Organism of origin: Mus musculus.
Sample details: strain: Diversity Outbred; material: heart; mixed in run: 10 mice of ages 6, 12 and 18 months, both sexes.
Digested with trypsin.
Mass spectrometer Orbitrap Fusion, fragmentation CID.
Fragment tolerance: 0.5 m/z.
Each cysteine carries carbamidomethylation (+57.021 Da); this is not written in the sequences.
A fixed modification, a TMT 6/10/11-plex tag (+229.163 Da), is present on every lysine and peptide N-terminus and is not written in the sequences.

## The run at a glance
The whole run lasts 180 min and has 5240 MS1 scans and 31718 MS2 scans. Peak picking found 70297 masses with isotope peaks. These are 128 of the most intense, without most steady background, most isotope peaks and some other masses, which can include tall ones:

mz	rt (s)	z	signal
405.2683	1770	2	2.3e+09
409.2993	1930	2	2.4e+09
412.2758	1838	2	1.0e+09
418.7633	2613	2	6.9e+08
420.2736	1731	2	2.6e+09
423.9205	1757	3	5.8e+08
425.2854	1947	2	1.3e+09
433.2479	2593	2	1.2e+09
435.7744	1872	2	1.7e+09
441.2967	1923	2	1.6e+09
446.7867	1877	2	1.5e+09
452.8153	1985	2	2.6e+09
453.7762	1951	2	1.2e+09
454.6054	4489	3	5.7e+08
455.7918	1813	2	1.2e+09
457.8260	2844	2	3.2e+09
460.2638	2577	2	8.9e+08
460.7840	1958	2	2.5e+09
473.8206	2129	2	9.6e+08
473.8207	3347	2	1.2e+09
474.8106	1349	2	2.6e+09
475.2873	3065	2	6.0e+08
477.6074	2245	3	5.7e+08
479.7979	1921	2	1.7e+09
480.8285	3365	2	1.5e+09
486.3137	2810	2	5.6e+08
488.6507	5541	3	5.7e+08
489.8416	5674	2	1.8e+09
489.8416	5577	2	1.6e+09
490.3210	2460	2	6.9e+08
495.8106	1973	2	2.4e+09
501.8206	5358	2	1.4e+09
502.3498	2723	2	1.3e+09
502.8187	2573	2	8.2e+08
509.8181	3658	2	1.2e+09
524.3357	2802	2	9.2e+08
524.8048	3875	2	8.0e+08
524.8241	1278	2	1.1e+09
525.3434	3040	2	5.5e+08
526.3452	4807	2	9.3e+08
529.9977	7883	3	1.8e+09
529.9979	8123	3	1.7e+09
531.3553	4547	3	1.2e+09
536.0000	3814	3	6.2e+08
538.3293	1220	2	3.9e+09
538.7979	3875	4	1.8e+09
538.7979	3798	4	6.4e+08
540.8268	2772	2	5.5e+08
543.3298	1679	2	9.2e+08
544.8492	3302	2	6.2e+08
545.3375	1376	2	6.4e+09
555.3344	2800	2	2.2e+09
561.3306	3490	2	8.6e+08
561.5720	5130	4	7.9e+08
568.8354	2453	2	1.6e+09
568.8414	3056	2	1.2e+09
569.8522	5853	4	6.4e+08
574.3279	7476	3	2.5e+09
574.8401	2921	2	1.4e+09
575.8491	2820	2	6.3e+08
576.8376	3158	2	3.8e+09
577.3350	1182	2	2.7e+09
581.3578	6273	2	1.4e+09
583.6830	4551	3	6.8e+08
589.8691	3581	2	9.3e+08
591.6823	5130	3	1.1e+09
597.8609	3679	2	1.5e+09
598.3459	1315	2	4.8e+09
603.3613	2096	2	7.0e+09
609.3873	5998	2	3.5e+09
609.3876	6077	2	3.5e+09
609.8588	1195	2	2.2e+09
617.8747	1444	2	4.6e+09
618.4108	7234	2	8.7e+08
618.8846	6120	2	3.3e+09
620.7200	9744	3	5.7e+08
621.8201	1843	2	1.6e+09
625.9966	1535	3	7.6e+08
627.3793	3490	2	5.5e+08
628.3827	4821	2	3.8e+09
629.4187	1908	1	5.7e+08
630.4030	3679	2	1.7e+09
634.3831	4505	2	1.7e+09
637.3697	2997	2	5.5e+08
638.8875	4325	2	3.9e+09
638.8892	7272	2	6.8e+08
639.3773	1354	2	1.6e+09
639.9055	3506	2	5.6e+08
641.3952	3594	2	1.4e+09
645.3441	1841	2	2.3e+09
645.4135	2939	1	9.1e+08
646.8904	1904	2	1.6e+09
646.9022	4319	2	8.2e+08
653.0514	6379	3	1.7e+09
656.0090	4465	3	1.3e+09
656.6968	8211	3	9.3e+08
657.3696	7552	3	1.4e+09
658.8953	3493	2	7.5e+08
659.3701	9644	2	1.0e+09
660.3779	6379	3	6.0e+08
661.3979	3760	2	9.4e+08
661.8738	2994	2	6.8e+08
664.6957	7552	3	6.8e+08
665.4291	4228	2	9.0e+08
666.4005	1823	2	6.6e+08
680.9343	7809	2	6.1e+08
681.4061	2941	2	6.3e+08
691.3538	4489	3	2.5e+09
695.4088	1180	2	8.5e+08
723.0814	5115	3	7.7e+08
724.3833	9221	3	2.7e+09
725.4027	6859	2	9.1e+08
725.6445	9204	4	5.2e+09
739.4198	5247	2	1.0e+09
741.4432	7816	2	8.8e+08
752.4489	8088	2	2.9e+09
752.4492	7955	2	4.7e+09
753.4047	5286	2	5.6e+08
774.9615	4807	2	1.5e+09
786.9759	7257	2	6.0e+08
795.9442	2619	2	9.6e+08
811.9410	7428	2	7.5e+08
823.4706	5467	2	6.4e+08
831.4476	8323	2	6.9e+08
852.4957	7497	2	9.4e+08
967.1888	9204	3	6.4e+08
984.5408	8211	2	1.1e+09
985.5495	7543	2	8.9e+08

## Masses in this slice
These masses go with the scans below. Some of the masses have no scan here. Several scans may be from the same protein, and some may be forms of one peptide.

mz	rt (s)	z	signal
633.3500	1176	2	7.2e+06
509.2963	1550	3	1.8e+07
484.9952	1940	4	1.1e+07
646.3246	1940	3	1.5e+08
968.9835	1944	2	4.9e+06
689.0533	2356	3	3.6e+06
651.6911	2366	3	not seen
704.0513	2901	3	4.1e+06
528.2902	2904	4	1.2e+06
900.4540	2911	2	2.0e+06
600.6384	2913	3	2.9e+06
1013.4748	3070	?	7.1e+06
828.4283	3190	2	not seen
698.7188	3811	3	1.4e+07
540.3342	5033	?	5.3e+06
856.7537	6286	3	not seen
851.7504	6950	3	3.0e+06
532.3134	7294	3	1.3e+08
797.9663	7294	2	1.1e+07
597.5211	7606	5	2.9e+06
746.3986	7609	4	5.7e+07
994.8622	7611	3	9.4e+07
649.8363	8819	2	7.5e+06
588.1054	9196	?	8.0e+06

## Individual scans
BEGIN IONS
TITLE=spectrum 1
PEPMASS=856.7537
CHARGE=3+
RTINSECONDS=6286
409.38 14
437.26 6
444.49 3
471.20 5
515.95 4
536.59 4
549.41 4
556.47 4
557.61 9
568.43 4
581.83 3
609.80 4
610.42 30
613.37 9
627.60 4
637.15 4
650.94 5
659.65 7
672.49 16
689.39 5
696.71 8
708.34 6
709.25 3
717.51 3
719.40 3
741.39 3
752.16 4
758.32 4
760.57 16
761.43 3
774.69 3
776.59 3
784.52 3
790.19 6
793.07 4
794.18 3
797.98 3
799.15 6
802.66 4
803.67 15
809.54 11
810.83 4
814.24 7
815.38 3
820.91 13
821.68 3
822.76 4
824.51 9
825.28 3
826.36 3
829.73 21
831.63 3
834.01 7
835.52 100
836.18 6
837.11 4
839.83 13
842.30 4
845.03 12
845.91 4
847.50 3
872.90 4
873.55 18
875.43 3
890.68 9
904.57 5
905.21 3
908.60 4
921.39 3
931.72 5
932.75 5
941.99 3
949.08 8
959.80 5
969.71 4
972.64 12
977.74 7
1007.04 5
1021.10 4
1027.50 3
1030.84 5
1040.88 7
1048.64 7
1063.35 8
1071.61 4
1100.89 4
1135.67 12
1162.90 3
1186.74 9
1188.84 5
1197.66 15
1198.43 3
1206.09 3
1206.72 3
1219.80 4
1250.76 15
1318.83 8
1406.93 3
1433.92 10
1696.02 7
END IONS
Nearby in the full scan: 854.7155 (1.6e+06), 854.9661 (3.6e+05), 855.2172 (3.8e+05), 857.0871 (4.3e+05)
Shortlist:
* TIIDMSSANGVDYVIM(ox)GM(ox)PHR (high, 99%)
Source protein: 2-oxoglutarate dehydrogenase complex component E1 (Ogdh, Q60597)
Ions assigned:
409.38 → y_3
556.47 → y_4
613.37 → y_5
760.57 → y_6
873.55 → y_7
972.64 → y_8
1135.67 → y_9
1250.76 → y_10
1406.93 → y_12
949.08 → y_17(2+)
444.49 → b_2
557.61 → b_3
672.49 → b_4
803.67 → b_5
890.68 → b_6
977.74 → b_7
1048.64 → b_8
1162.90 → b_9
1219.80 → b_10
610.42 → b_10(2+)
1318.83 → b_11
1433.92 → b_12
717.51 → b_12(2+)
1696.02 → b_14
905.21 → b_15(2+)
1197.66 → b_20(2+)
839.83 → b_14-H2O(2+) or y_15(2+)
761.43 → y_6 iso1

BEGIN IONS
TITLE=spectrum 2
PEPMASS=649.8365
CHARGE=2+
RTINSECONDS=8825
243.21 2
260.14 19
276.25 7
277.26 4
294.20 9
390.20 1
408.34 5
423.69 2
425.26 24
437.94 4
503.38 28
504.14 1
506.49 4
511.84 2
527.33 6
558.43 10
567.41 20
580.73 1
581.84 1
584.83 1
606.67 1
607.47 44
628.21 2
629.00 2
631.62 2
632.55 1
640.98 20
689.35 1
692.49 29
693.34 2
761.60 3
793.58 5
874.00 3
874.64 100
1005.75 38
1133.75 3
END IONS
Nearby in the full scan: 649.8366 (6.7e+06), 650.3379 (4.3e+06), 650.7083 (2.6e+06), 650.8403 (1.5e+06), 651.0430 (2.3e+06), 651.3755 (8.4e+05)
Shortlist:
* FETPGIMQF (high, 99%)
Source protein: 2-oxoglutarate dehydrogenase complex component E1 (Ogdh, Q60597)
Ions assigned:
294.20 → y_2
425.26 → y_3
692.49 → y_6
793.58 → y_7
506.49 → b_2
607.47 → b_3
761.60 → b_5
874.64 → b_6
1005.75 → b_7
1133.75 → b_8
276.25 → y_2-H2O
408.34 → y_3-NH3
640.98 → precursor-H2O(2+)
693.34 → y_6 iso1

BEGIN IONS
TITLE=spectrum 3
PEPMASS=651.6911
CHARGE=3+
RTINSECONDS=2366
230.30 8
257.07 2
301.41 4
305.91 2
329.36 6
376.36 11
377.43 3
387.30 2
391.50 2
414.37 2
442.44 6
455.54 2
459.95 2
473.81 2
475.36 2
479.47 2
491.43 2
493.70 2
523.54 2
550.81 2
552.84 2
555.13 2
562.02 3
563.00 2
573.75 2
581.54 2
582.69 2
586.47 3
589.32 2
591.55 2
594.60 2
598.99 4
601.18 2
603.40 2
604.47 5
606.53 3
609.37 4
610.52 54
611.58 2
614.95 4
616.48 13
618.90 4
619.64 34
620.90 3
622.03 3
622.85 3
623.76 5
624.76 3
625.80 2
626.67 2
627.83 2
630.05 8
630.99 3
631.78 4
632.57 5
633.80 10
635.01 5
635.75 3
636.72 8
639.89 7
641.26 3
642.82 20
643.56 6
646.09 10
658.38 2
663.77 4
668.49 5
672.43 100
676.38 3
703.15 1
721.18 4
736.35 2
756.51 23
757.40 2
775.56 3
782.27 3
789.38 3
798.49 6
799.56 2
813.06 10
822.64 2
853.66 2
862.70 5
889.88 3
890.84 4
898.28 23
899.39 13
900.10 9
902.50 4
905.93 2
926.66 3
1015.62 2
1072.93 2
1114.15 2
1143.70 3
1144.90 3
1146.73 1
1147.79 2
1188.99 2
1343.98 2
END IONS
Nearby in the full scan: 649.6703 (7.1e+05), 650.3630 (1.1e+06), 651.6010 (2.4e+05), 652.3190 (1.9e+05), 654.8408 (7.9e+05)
Shortlist:
* VIPENGPAAQDPHK + a sodium ion in place of a proton (+21.982 Da) (site open) (fairly high, 90%)
Source protein: 2-oxoglutarate dehydrogenase complex component E1 (Ogdh, Q60597)
Ions assigned:
376.36 → y_1
610.52 → y_3
586.47 → y_9(2+)
643.56 → y_10(2+)
756.51 → y_12(2+)
813.06 → y_13(2+)
329.36 → b_1
442.44 → b_2
668.49 → b_4
672.43 → b_11(2+)
822.64 → b_6-NH3
301.41 → a_1
646.09 → precursor-H2O(3+)
377.43 → y_1 iso1
611.58 → y_3 iso1

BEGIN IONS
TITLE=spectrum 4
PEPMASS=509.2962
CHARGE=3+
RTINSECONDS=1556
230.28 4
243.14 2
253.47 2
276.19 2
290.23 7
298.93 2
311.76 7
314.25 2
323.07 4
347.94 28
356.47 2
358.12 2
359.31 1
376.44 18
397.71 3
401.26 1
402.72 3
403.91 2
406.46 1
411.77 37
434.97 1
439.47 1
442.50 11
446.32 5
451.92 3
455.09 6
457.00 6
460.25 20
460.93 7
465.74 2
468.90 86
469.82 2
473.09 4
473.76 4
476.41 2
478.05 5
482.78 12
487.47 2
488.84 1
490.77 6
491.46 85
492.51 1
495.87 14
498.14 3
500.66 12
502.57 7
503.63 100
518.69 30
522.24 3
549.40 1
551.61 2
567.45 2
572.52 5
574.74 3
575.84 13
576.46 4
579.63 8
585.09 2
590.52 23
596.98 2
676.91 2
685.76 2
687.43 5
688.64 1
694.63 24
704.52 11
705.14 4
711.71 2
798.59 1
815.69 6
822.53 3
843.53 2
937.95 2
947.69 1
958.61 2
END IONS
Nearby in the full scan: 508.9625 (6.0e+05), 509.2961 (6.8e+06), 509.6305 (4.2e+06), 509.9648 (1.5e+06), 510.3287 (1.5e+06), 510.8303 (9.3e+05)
Shortlist:
* VLHDQNVDK (high, 99%)
Source protein: 2-oxoglutarate dehydrogenase complex component E1 (Ogdh, Q60597)
Ions assigned:
376.44 → y_1
491.46 → y_2
590.52 → y_3
704.52 → y_4
442.50 → b_2
579.63 → b_3
694.63 → b_4
347.94 → b_4(2+)
822.53 → b_5
411.77 → b_5(2+)
468.90 → b_6(2+)
518.69 → b_7(2+)
575.84 → b_8(2+)
572.52 → y_3-H2O
551.61 → a_3
503.63 → precursor-H2O(3+)
492.51 → y_2 iso1

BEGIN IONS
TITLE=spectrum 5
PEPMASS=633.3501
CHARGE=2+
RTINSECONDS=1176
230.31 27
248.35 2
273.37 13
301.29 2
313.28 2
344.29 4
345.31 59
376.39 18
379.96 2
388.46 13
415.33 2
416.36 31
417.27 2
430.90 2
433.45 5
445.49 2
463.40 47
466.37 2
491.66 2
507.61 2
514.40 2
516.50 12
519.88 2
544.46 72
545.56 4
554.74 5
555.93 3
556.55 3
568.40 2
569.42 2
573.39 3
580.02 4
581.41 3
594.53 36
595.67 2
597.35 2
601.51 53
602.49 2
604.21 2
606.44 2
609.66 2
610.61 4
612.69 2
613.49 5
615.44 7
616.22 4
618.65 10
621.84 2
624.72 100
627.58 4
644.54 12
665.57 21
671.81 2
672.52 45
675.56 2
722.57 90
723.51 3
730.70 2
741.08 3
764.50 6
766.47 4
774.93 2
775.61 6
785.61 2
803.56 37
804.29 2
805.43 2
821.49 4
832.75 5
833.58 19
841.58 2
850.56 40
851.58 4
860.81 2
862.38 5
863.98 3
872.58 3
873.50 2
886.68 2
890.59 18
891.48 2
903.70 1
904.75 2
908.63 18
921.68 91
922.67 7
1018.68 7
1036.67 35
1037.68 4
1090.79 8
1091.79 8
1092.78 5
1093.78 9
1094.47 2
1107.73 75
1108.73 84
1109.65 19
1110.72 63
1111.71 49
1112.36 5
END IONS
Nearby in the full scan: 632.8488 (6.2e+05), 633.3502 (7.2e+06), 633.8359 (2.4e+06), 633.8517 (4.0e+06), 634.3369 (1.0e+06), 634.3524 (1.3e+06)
Shortlist:
* DAQGAMSK (high, 99%)
Source protein: Myoglobin (Mb, P04247)
Ions assigned:
376.39 → y_1
463.40 → y_2
594.53 → y_3
665.57 → y_4
722.57 → y_5
850.56 → y_6
921.68 → y_7
345.31 → b_1
416.36 → b_2
544.46 → b_3
601.51 → b_4
672.52 → b_5
803.56 → b_6
890.59 → b_7
833.58 → y_6-NH3
872.58 → b_7-H2O
388.46 → a_2
516.50 → a_3
644.54 → a_5
624.72 → precursor-H2O(2+)
417.27 → b_2 iso1
545.56 → b_3 iso1
595.67 → y_3 iso1
602.49 → b_4 iso1
723.51 → y_5 iso1
851.58 → y_6 iso1
891.48 → b_7 iso1
922.67 → y_7 iso1

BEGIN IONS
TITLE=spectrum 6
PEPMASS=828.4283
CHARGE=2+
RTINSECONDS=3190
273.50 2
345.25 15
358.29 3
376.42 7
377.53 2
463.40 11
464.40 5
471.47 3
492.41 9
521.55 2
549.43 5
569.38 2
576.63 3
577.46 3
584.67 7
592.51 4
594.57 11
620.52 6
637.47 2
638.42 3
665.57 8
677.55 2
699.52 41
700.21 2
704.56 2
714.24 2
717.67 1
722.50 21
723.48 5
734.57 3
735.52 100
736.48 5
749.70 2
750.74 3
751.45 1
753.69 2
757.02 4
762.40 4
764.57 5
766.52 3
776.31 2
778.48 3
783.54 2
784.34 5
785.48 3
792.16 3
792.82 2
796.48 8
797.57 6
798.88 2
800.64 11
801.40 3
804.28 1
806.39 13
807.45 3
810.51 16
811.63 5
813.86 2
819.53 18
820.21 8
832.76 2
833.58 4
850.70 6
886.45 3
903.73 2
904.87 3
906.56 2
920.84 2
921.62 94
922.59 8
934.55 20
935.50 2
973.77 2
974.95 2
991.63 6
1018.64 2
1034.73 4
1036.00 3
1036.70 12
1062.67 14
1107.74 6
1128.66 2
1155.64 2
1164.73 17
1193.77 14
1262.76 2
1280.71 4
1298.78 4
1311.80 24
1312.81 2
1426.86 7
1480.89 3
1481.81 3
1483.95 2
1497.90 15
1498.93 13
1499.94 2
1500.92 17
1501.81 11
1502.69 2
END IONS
Compared with scan 5, this peptide measures about 390.16 Da heavier. The peaks in common include that scan's b_1, y_1, y_2, y_3, y_4, y_5, y_6 and y_7. Moved by the same mass: scan 5's b_2 to 806.39 (b_6 here), b_3 to 934.55 (b_7 here), b_4 to 991.63 (b_8 here), b_5 to 1062.67 (b_9 here), b_6 to 1193.77 (b_10 here).
Shortlist:
* DFGADAQGAMSK (high, 99%)
Source protein: Myoglobin (Mb, P04247)
Ions assigned:
376.42 → y_1
463.40 → y_2
594.57 → y_3
665.57 → y_4
722.50 → y_5
850.70 → y_6
921.62 → y_7
1036.70 → y_8
1107.74 → y_9
1164.73 → y_10
1311.80 → y_11
345.25 → b_1
492.41 → b_2
549.43 → b_3
620.52 → b_4
735.52 → b_5
806.39 → b_6
934.55 → b_7
991.63 → b_8
1062.67 → b_9
1193.77 → b_10
1280.71 → b_11
833.58 → y_6-NH3
1018.64 → y_8-H2O
1262.76 → b_11-H2O
592.51 → a_4
778.48 → a_6
906.56 → a_7
819.53 → precursor-H2O(2+)
377.53 → y_1 iso1
723.48 → y_5 iso1
736.48 → b_5 iso1
807.45 → b_6 iso1
922.59 → y_7 iso1
935.50 → b_7 iso1
1312.81 → y_11 iso1

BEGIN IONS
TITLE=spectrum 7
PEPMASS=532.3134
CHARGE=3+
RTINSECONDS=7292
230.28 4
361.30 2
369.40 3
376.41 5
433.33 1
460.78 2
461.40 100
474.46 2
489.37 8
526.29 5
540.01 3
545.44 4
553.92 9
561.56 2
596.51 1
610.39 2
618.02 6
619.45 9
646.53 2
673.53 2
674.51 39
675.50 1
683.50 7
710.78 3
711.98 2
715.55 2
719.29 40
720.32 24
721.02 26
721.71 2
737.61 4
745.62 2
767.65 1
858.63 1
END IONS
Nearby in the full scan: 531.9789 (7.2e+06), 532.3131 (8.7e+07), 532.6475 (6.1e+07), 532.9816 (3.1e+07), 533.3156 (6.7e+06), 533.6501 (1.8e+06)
Shortlist: unknown

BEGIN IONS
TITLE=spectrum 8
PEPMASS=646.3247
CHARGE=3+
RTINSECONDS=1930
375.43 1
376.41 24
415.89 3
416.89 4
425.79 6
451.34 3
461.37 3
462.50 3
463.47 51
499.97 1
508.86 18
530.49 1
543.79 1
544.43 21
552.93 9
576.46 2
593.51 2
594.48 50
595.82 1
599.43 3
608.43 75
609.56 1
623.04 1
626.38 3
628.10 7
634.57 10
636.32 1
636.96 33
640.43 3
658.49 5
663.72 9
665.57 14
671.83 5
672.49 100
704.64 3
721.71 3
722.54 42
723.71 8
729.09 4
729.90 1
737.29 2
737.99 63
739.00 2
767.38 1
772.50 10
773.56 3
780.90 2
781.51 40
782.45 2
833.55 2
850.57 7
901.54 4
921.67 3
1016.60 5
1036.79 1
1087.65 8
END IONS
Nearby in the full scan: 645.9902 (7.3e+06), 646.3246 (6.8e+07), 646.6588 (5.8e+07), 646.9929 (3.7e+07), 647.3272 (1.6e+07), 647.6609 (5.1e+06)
Against scan 6, this peptide measures about 281.11 Da heavier. The peaks in common include scan 6's y_1, y_2, y_3, y_4, y_5, y_6 and y_7. Moved by the same mass: scan 6's b_1 to 626.38 (b_4 here), b_4 to 901.54 (b_7 here), b_5 to 1016.60 (b_8 here), b_6 to 1087.65 (b_9 here).
Shortlist:
* HSGDFGADAQGAMSK (high, 99%)
Source protein: Myoglobin (Mb, P04247)
Ions assigned:
376.41 → y_1
463.47 → y_2
594.48 → y_3
665.57 → y_4
722.54 → y_5
850.57 → y_6
921.67 → y_7
461.37 → y_7(2+)
626.38 → b_4
415.89 → b_6(2+)
901.54 → b_7
451.34 → b_7(2+)
1016.60 → b_8
508.86 → b_8(2+)
1087.65 → b_9
544.43 → b_9(2+)
636.96 → b_11(2+)
672.49 → b_12(2+)
737.99 → b_13(2+)
781.51 → b_14(2+)
833.55 → y_6-NH3
599.43 → b_10-H2O(2+)
663.72 → b_12-H2O(2+)
729.09 → b_13-H2O(2+)
772.50 → b_14-H2O(2+)
608.43 → b_10(2+) or b_4-H2O
723.71 → y_5 iso1

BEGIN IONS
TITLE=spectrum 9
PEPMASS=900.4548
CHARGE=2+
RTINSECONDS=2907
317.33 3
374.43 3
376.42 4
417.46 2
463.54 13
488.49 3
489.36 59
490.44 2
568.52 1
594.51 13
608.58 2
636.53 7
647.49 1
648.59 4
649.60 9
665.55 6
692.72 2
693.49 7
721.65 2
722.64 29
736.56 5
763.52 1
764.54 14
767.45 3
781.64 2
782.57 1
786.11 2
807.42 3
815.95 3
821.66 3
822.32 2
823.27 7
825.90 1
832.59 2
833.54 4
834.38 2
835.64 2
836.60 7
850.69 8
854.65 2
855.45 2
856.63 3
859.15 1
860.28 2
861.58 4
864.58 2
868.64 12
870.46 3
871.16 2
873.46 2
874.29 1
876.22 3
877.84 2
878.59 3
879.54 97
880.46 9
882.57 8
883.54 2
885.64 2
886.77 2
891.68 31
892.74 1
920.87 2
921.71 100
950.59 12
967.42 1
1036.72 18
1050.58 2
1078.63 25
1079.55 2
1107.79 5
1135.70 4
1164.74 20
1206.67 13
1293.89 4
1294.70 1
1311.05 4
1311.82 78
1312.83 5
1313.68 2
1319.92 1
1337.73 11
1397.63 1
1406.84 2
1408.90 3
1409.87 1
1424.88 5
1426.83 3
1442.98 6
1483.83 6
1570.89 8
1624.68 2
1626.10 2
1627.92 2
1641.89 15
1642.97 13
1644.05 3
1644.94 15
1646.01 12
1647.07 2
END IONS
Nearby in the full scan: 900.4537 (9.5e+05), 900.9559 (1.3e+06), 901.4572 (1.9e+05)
Relative to scan 8, the neutral mass is about 137.06 Da lighter. The peaks in common include scan 8's y_1, y_2, y_3, y_5, y_6 and y_7. Shifted by that mass: that scan's b_4 to 489.36 (b_3 here), b_7 to 764.54 (b_6 here), b_8 to 879.54 (b_7 here), b_9 to 950.59 (b_8 here).
Shortlist:
* SGDFGADAQGAMSK (high, 99%)
Source protein: Myoglobin (Mb, P04247)
Ions assigned:
376.42 → y_1
463.54 → y_2
594.51 → y_3
722.64 → y_5
850.69 → y_6
921.71 → y_7
1036.72 → y_8
1107.79 → y_9
1164.74 → y_10
1311.82 → y_11
1426.83 → y_12
1483.83 → y_13
317.33 → b_1
374.43 → b_2
489.36 → b_3
636.53 → b_4
693.49 → b_5
764.54 → b_6
879.54 → b_7
950.59 → b_8
1078.63 → b_9
1135.70 → b_10
1206.67 → b_11
1337.73 → b_12
1424.88 → b_13
648.59 → y_4-NH3
833.54 → y_6-NH3
1293.89 → y_11-H2O
1408.90 → y_12-H2O
861.58 → b_7-H2O
1406.84 → b_13-H2O
736.56 → a_6
891.68 → precursor-H2O(2+)
490.44 → b_3 iso1
834.38 → y_6-NH3 iso1
880.46 → b_7 iso1
1079.55 → b_9 iso1
1312.83 → y_11 iso1

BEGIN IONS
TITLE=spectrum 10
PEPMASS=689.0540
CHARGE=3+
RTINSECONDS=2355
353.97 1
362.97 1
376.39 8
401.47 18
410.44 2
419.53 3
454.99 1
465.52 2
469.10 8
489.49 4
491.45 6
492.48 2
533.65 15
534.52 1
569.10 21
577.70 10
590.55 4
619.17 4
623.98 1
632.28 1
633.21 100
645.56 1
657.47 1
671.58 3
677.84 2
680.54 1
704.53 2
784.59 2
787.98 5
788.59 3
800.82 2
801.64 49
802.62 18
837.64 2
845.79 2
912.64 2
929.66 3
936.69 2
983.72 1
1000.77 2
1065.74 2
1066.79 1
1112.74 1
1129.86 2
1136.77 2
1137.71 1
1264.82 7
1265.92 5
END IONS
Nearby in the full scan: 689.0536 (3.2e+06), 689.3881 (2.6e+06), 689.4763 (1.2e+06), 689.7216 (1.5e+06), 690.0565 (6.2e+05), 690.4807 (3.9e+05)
Shortlist:
* AHAQSLVEAQPNVDK (high, 99%)
Source protein: 2-oxoglutarate dehydrogenase complex component E1 (Ogdh, Q60597)
Ions assigned:
376.39 → y_1
590.55 → y_3
704.53 → y_4
801.64 → y_5
401.47 → y_5(2+)
929.66 → y_6
465.52 → y_6(2+)
1000.77 → y_7
671.58 → y_10(2+)
419.53 → b_6(2+)
936.69 → b_7
469.10 → b_7(2+)
1065.74 → b_8
533.65 → b_8(2+)
1136.77 → b_9
569.10 → b_9(2+)
1264.82 → b_10
633.21 → b_10(2+)
787.98 → b_13(2+)
410.44 → a_2
802.62 → y_5 iso1
1137.71 → b_9 iso1
1265.92 → b_10 iso1

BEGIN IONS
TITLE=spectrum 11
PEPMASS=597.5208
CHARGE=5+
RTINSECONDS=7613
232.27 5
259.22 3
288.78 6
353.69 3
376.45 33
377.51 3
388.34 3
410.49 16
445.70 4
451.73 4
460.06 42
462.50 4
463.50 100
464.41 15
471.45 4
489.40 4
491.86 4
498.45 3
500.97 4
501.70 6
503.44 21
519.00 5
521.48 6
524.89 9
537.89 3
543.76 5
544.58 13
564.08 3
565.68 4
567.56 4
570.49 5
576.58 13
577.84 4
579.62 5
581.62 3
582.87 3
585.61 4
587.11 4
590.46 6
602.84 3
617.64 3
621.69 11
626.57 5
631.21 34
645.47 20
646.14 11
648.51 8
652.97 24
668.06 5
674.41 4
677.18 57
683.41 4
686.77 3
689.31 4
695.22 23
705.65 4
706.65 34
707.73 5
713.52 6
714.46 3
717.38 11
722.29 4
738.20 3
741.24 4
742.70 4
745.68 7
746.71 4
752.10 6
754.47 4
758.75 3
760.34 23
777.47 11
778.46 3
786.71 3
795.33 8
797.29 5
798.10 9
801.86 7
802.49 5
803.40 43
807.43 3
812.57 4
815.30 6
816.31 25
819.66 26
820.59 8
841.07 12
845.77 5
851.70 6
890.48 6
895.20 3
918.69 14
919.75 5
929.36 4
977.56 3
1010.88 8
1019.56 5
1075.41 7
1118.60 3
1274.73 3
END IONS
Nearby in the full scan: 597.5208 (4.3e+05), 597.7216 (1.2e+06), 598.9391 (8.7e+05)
Shortlist:
* YAELLVSQGVVNQPEYEEEISK picked at isotope +1 (fairly high, 95%)
Source protein: 2-oxoglutarate dehydrogenase complex component E1 (Ogdh, Q60597)
Ions assigned:
376.45 → y_1
463.50 → y_2
576.58 → y_3
705.65 → y_4
677.18 → y_9(2+)
798.10 → y_11(2+)
706.65 → b_4
819.66 → b_5
410.49 → b_5(2+)
918.69 → b_6
460.06 → b_6(2+)
503.44 → b_7(2+)
695.22 → b_11(2+)
752.10 → b_12(2+)
816.31 → b_13(2+)
1010.88 → b_16(2+)
377.51 → y_1 iso1
707.73 → b_4 iso1
820.59 → b_5 iso1
919.75 → b_6 iso1

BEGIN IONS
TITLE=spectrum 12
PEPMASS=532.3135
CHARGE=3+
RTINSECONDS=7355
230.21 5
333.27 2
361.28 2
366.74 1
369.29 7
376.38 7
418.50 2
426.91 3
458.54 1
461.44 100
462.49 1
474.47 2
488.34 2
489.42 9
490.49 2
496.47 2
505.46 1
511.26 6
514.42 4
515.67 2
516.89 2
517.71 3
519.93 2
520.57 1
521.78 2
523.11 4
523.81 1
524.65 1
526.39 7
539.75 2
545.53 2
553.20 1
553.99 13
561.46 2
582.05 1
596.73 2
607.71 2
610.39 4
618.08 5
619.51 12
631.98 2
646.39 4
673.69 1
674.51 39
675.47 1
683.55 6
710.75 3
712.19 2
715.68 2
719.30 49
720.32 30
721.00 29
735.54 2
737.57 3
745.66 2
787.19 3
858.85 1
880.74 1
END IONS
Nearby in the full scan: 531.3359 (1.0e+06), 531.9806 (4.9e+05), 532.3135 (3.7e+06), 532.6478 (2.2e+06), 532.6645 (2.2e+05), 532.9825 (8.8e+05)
Shortlist:
* MIAEAIPELK + a sodium ion in place of a proton (+21.982 Da) (site open) (fairly high, 90%)
Source protein: Malate dehydrogenase, mitochondrial (Mdh2, P08249)
Ions assigned:
376.38 → y_1
489.42 → y_2
737.57 → y_4
369.29 → y_4(2+)
461.44 → y_6(2+)
561.46 → y_8(2+)
618.08 → y_9(2+)
361.28 → b_1
545.53 → b_3
674.51 → b_4
745.66 → b_5
553.99 → b_8(2+)
610.39 → b_9(2+)
516.89 → y_7-H2O(2+)
490.49 → y_2 iso1
675.47 → b_4 iso1

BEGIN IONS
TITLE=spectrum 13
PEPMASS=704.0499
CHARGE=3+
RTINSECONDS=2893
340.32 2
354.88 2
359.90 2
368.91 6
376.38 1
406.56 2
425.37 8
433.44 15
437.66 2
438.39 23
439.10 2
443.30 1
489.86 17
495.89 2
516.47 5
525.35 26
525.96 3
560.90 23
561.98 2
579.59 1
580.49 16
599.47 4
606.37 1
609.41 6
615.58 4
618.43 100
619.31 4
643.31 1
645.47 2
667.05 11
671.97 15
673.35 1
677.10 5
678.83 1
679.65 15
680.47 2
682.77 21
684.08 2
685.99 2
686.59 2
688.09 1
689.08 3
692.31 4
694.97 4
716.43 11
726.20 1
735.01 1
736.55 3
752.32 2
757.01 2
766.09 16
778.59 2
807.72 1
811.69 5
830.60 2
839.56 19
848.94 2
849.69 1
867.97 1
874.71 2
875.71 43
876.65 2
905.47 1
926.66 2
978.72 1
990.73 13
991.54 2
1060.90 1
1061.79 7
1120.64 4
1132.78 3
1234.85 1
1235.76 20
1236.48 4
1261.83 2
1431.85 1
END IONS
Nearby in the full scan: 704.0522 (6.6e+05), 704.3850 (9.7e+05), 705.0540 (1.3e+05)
Shortlist:
* ANPSHLEAADPVVM(ox)GK (high, 99%)
Source protein: 2-oxoglutarate dehydrogenase complex component E1 (Ogdh, Q60597)
Ions assigned:
433.44 → y_2
580.49 → y_3
679.65 → y_4
875.71 → y_6
438.39 → y_6(2+)
990.73 → y_7
495.89 → y_7(2+)
1061.79 → y_8
1132.78 → y_9
1261.83 → y_10
599.47 → b_4
736.55 → b_5
368.91 → b_5(2+)
425.37 → b_6(2+)
489.86 → b_7(2+)
525.35 → b_8(2+)
1120.64 → b_9
560.90 → b_9(2+)
1235.76 → b_10
618.43 → b_10(2+)
667.05 → b_11(2+)
1431.85 → b_12
716.43 → b_12(2+)
766.09 → b_13(2+)
516.47 → b_8-H2O(2+)
609.41 → b_10-H2O(2+)
839.56 → b_14(2+) or y_14-H2O(2+)
680.47 → y_4 iso1
876.65 → y_6 iso1
991.54 → y_7 iso1

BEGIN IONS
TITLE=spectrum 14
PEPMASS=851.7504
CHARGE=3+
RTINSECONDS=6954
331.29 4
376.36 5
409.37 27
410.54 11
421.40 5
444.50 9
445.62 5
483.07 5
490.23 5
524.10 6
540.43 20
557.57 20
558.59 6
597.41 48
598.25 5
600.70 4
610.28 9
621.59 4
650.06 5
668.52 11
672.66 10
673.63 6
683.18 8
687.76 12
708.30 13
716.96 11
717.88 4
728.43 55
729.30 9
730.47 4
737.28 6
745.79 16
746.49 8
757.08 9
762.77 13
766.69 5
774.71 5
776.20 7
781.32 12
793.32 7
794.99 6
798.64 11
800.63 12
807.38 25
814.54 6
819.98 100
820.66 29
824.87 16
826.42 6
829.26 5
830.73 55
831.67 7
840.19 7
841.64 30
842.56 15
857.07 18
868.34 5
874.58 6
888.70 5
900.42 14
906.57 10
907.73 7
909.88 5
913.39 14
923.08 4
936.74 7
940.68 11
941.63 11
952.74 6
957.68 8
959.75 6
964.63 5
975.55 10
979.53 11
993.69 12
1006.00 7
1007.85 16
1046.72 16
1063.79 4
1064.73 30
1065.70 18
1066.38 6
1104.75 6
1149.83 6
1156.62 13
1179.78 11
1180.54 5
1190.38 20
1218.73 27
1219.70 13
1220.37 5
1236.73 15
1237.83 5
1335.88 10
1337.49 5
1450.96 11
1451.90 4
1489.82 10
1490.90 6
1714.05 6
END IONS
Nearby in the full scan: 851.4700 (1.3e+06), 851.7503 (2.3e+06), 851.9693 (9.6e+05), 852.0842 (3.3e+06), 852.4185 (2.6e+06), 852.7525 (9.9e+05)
Against scan 1, this peptide measures about 15.01 Da lighter. Shared peaks include scan 1's b_2, b_3, b_4 and y_3. Shifted by that mass, divided by the ion's charge: that scan's b_20(2+) to 1190.38.
Shortlist:
* TIIDM(ox)SSAN(deam)GVDYVIMGMPHR (high, 98%)
Source protein: 2-oxoglutarate dehydrogenase complex component E1 (Ogdh, Q60597)
Ions assigned:
409.37 → y_3
540.43 → y_4
597.41 → y_5
728.43 → y_6
841.64 → y_7
421.40 → y_7(2+)
940.68 → y_8
1218.73 → y_10
1489.82 → y_13
745.79 → y_13(2+)
781.32 → y_14(2+)
824.87 → y_15(2+)
331.29 → b_1
444.50 → b_2
557.57 → b_3
672.66 → b_4
906.57 → b_6
993.69 → b_7
1064.73 → b_8
1179.78 → b_9
1236.73 → b_10
1335.88 → b_11
668.52 → b_11(2+)
1450.96 → b_12
807.38 → b_13(2+)
857.07 → b_14(2+)
1007.85 → b_17(2+)
1190.38 → b_20(2+)
888.70 → b_6-H2O
975.55 → b_7-H2O
716.96 → b_12-H2O(2+)
798.64 → b_13-H2O(2+)
610.28 → y_10(2+) or b_10-H2O(2+)
1046.72 → b_8-H2O or y_19-H2O(2+)
558.59 → b_3 iso1
598.25 → y_5 iso1
729.30 → y_6 iso1
842.56 → y_7 iso1
907.73 → b_6 iso1
1065.70 → b_8 iso1
1219.70 → y_10 iso1
1237.83 → b_10 iso1
1451.90 → b_12 iso1
1490.90 → y_13 iso1

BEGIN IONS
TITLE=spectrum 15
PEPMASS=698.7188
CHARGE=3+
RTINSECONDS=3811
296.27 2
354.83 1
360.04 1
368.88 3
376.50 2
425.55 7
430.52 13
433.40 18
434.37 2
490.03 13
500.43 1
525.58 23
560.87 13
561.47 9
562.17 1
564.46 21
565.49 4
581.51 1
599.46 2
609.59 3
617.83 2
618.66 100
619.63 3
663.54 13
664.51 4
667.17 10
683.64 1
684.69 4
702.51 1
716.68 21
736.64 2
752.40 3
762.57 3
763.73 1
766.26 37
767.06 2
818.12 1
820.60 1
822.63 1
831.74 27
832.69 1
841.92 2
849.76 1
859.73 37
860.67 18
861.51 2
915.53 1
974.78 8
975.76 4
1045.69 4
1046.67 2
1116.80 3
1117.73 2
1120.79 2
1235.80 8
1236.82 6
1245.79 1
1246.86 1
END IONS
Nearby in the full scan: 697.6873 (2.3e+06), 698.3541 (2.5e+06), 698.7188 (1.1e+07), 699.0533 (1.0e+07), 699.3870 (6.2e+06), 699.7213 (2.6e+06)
Against scan 13, this peptide measures about 15.99 Da lighter. The peaks in common include scan 13's b_7(2+), b_8(2+), b_10, b_10(2+), b_11(2+), b_12(2+), b_13(2+) and y_2. Moved by the same mass, divided by the ion's charge: that scan's y_3 to 564.46, y_4 to 663.54, y_6 to 859.73, y_6(2+) to 430.52, y_7 to 974.78.
Shortlist:
* ANPSHLEAADPVVMGK (high, 99%)
Source protein: 2-oxoglutarate dehydrogenase complex component E1 (Ogdh, Q60597)
Ions assigned:
376.50 → y_1
433.40 → y_2
564.46 → y_3
663.54 → y_4
762.57 → y_5
859.73 → y_6
430.52 → y_6(2+)
974.78 → y_7
1045.69 → y_8
1116.80 → y_9
1245.79 → y_10
368.88 → b_5(2+)
425.55 → b_6(2+)
490.03 → b_7(2+)
525.58 → b_8(2+)
1235.80 → b_10
618.66 → b_10(2+)
667.17 → b_11(2+)
716.68 → b_12(2+)
766.26 → b_13(2+)
609.59 → b_10-H2O(2+)
560.87 → b_9(2+) or y_14(3+)
831.74 → b_14(2+) or y_14-H2O(2+)
434.37 → y_2 iso1
565.49 → y_3 iso1
664.51 → y_4 iso1
763.73 → y_5 iso1
860.67 → y_6 iso1
975.76 → y_7 iso1
1046.67 → y_8 iso1
1117.73 → y_9 iso1
1236.82 → b_10 iso1
1246.86 → y_10 iso1

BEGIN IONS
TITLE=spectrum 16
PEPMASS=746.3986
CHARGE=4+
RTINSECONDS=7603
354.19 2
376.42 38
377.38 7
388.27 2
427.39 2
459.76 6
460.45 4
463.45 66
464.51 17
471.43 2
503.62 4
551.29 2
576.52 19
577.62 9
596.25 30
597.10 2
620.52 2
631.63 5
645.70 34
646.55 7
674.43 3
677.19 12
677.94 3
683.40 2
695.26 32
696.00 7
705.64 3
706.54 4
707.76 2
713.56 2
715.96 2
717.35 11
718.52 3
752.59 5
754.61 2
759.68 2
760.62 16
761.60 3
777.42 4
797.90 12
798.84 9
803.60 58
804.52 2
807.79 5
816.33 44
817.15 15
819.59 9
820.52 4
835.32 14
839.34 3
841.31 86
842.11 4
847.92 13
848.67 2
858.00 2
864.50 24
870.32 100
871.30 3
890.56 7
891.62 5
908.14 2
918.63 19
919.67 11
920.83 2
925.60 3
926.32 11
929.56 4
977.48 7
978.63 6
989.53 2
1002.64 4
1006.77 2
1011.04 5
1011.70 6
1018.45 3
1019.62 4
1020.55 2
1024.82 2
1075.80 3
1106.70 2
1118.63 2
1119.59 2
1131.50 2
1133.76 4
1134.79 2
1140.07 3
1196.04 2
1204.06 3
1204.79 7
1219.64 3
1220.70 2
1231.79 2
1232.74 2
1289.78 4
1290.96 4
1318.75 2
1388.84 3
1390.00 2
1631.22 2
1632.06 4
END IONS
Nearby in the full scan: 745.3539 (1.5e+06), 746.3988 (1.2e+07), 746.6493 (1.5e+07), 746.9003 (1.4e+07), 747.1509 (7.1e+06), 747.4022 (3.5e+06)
Shortlist:
* YAELLVSQGVVNQPEYEEEISK (high, 99%)
Source protein: 2-oxoglutarate dehydrogenase complex component E1 (Ogdh, Q60597)
Ions assigned:
376.42 → y_1
463.45 → y_2
576.52 → y_3
705.64 → y_4
677.19 → y_9(2+)
797.90 → y_11(2+)
847.92 → y_12(2+)
925.60 → y_14(2+)
989.53 → y_15(2+)
706.54 → b_4
819.59 → b_5
918.63 → b_6
1133.76 → b_8
596.25 → b_9(2+)
1289.78 → b_10
645.70 → b_10(2+)
1388.84 → b_11
695.26 → b_11(2+)
816.33 → b_13(2+)
864.50 → b_14(2+)
377.38 → y_1 iso1
464.51 → y_2 iso1
577.62 → y_3 iso1
820.52 → b_5 iso1
919.67 → b_6 iso1
1134.79 → b_8 iso1
1290.96 → b_10 iso1
1390.00 → b_11 iso1

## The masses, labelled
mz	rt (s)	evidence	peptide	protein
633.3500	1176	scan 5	DAQGAMSK	Mb
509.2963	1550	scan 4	VLHDQNVDK	Ogdh
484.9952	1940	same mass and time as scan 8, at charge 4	HSGDFGADAQGAMSK	Mb
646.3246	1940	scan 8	HSGDFGADAQGAMSK	Mb
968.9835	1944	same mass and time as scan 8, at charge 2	HSGDFGADAQGAMSK	Mb
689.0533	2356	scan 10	AHAQSLVEAQPNVDK	Ogdh
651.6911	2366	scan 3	VIPENGPAAQDPHK + a sodium ion in place of a proton (+21.982 Da) (site open)	Ogdh
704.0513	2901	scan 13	ANPSHLEAADPVVM(ox)GK	Ogdh
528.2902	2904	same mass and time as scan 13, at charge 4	ANPSHLEAADPVVM(ox)GK	Ogdh
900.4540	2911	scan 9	SGDFGADAQGAMSK	Mb
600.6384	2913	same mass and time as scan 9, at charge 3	SGDFGADAQGAMSK	Mb
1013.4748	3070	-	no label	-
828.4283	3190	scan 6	DFGADAQGAMSK	Mb
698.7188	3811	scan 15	ANPSHLEAADPVVMGK	Ogdh
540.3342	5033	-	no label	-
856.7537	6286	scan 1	TIIDMSSANGVDYVIM(ox)GM(ox)PHR	Ogdh
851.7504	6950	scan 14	TIIDM(ox)SSAN(deam)GVDYVIMGMPHR	Ogdh
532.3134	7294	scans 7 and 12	MIAEAIPELK with a sodium ion in place of a proton (+21.982 Da); the site is not settled	Mdh2
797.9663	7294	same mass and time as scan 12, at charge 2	MIAEAIPELK + a sodium ion in place of a proton (+21.982 Da) (site open)	Mdh2
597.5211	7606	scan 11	YAELLVSQGVVNQPEYEEEISK picked at isotope +1	Ogdh
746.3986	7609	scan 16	YAELLVSQGVVNQPEYEEEISK	Ogdh
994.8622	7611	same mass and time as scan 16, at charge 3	YAELLVSQGVVNQPEYEEEISK	Ogdh
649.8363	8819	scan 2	FETPGIMQF	Ogdh
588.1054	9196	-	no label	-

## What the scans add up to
- Scans 1, 2, 3, 4, 10, 11, 13, 14, 15 and 16: 7 peptides of 2-oxoglutarate dehydrogenase complex component E1 (Ogdh, Q60597). These scans cover residues 108-122, 238-246, 292-312, 372-387, 540-561, 689-697 and 884-897 of its 1023 residues.
- Scans 5, 6, 8 and 9: 4 peptides of Myoglobin (Mb, P04247). These scans cover residues 120-134 of its 154 residues.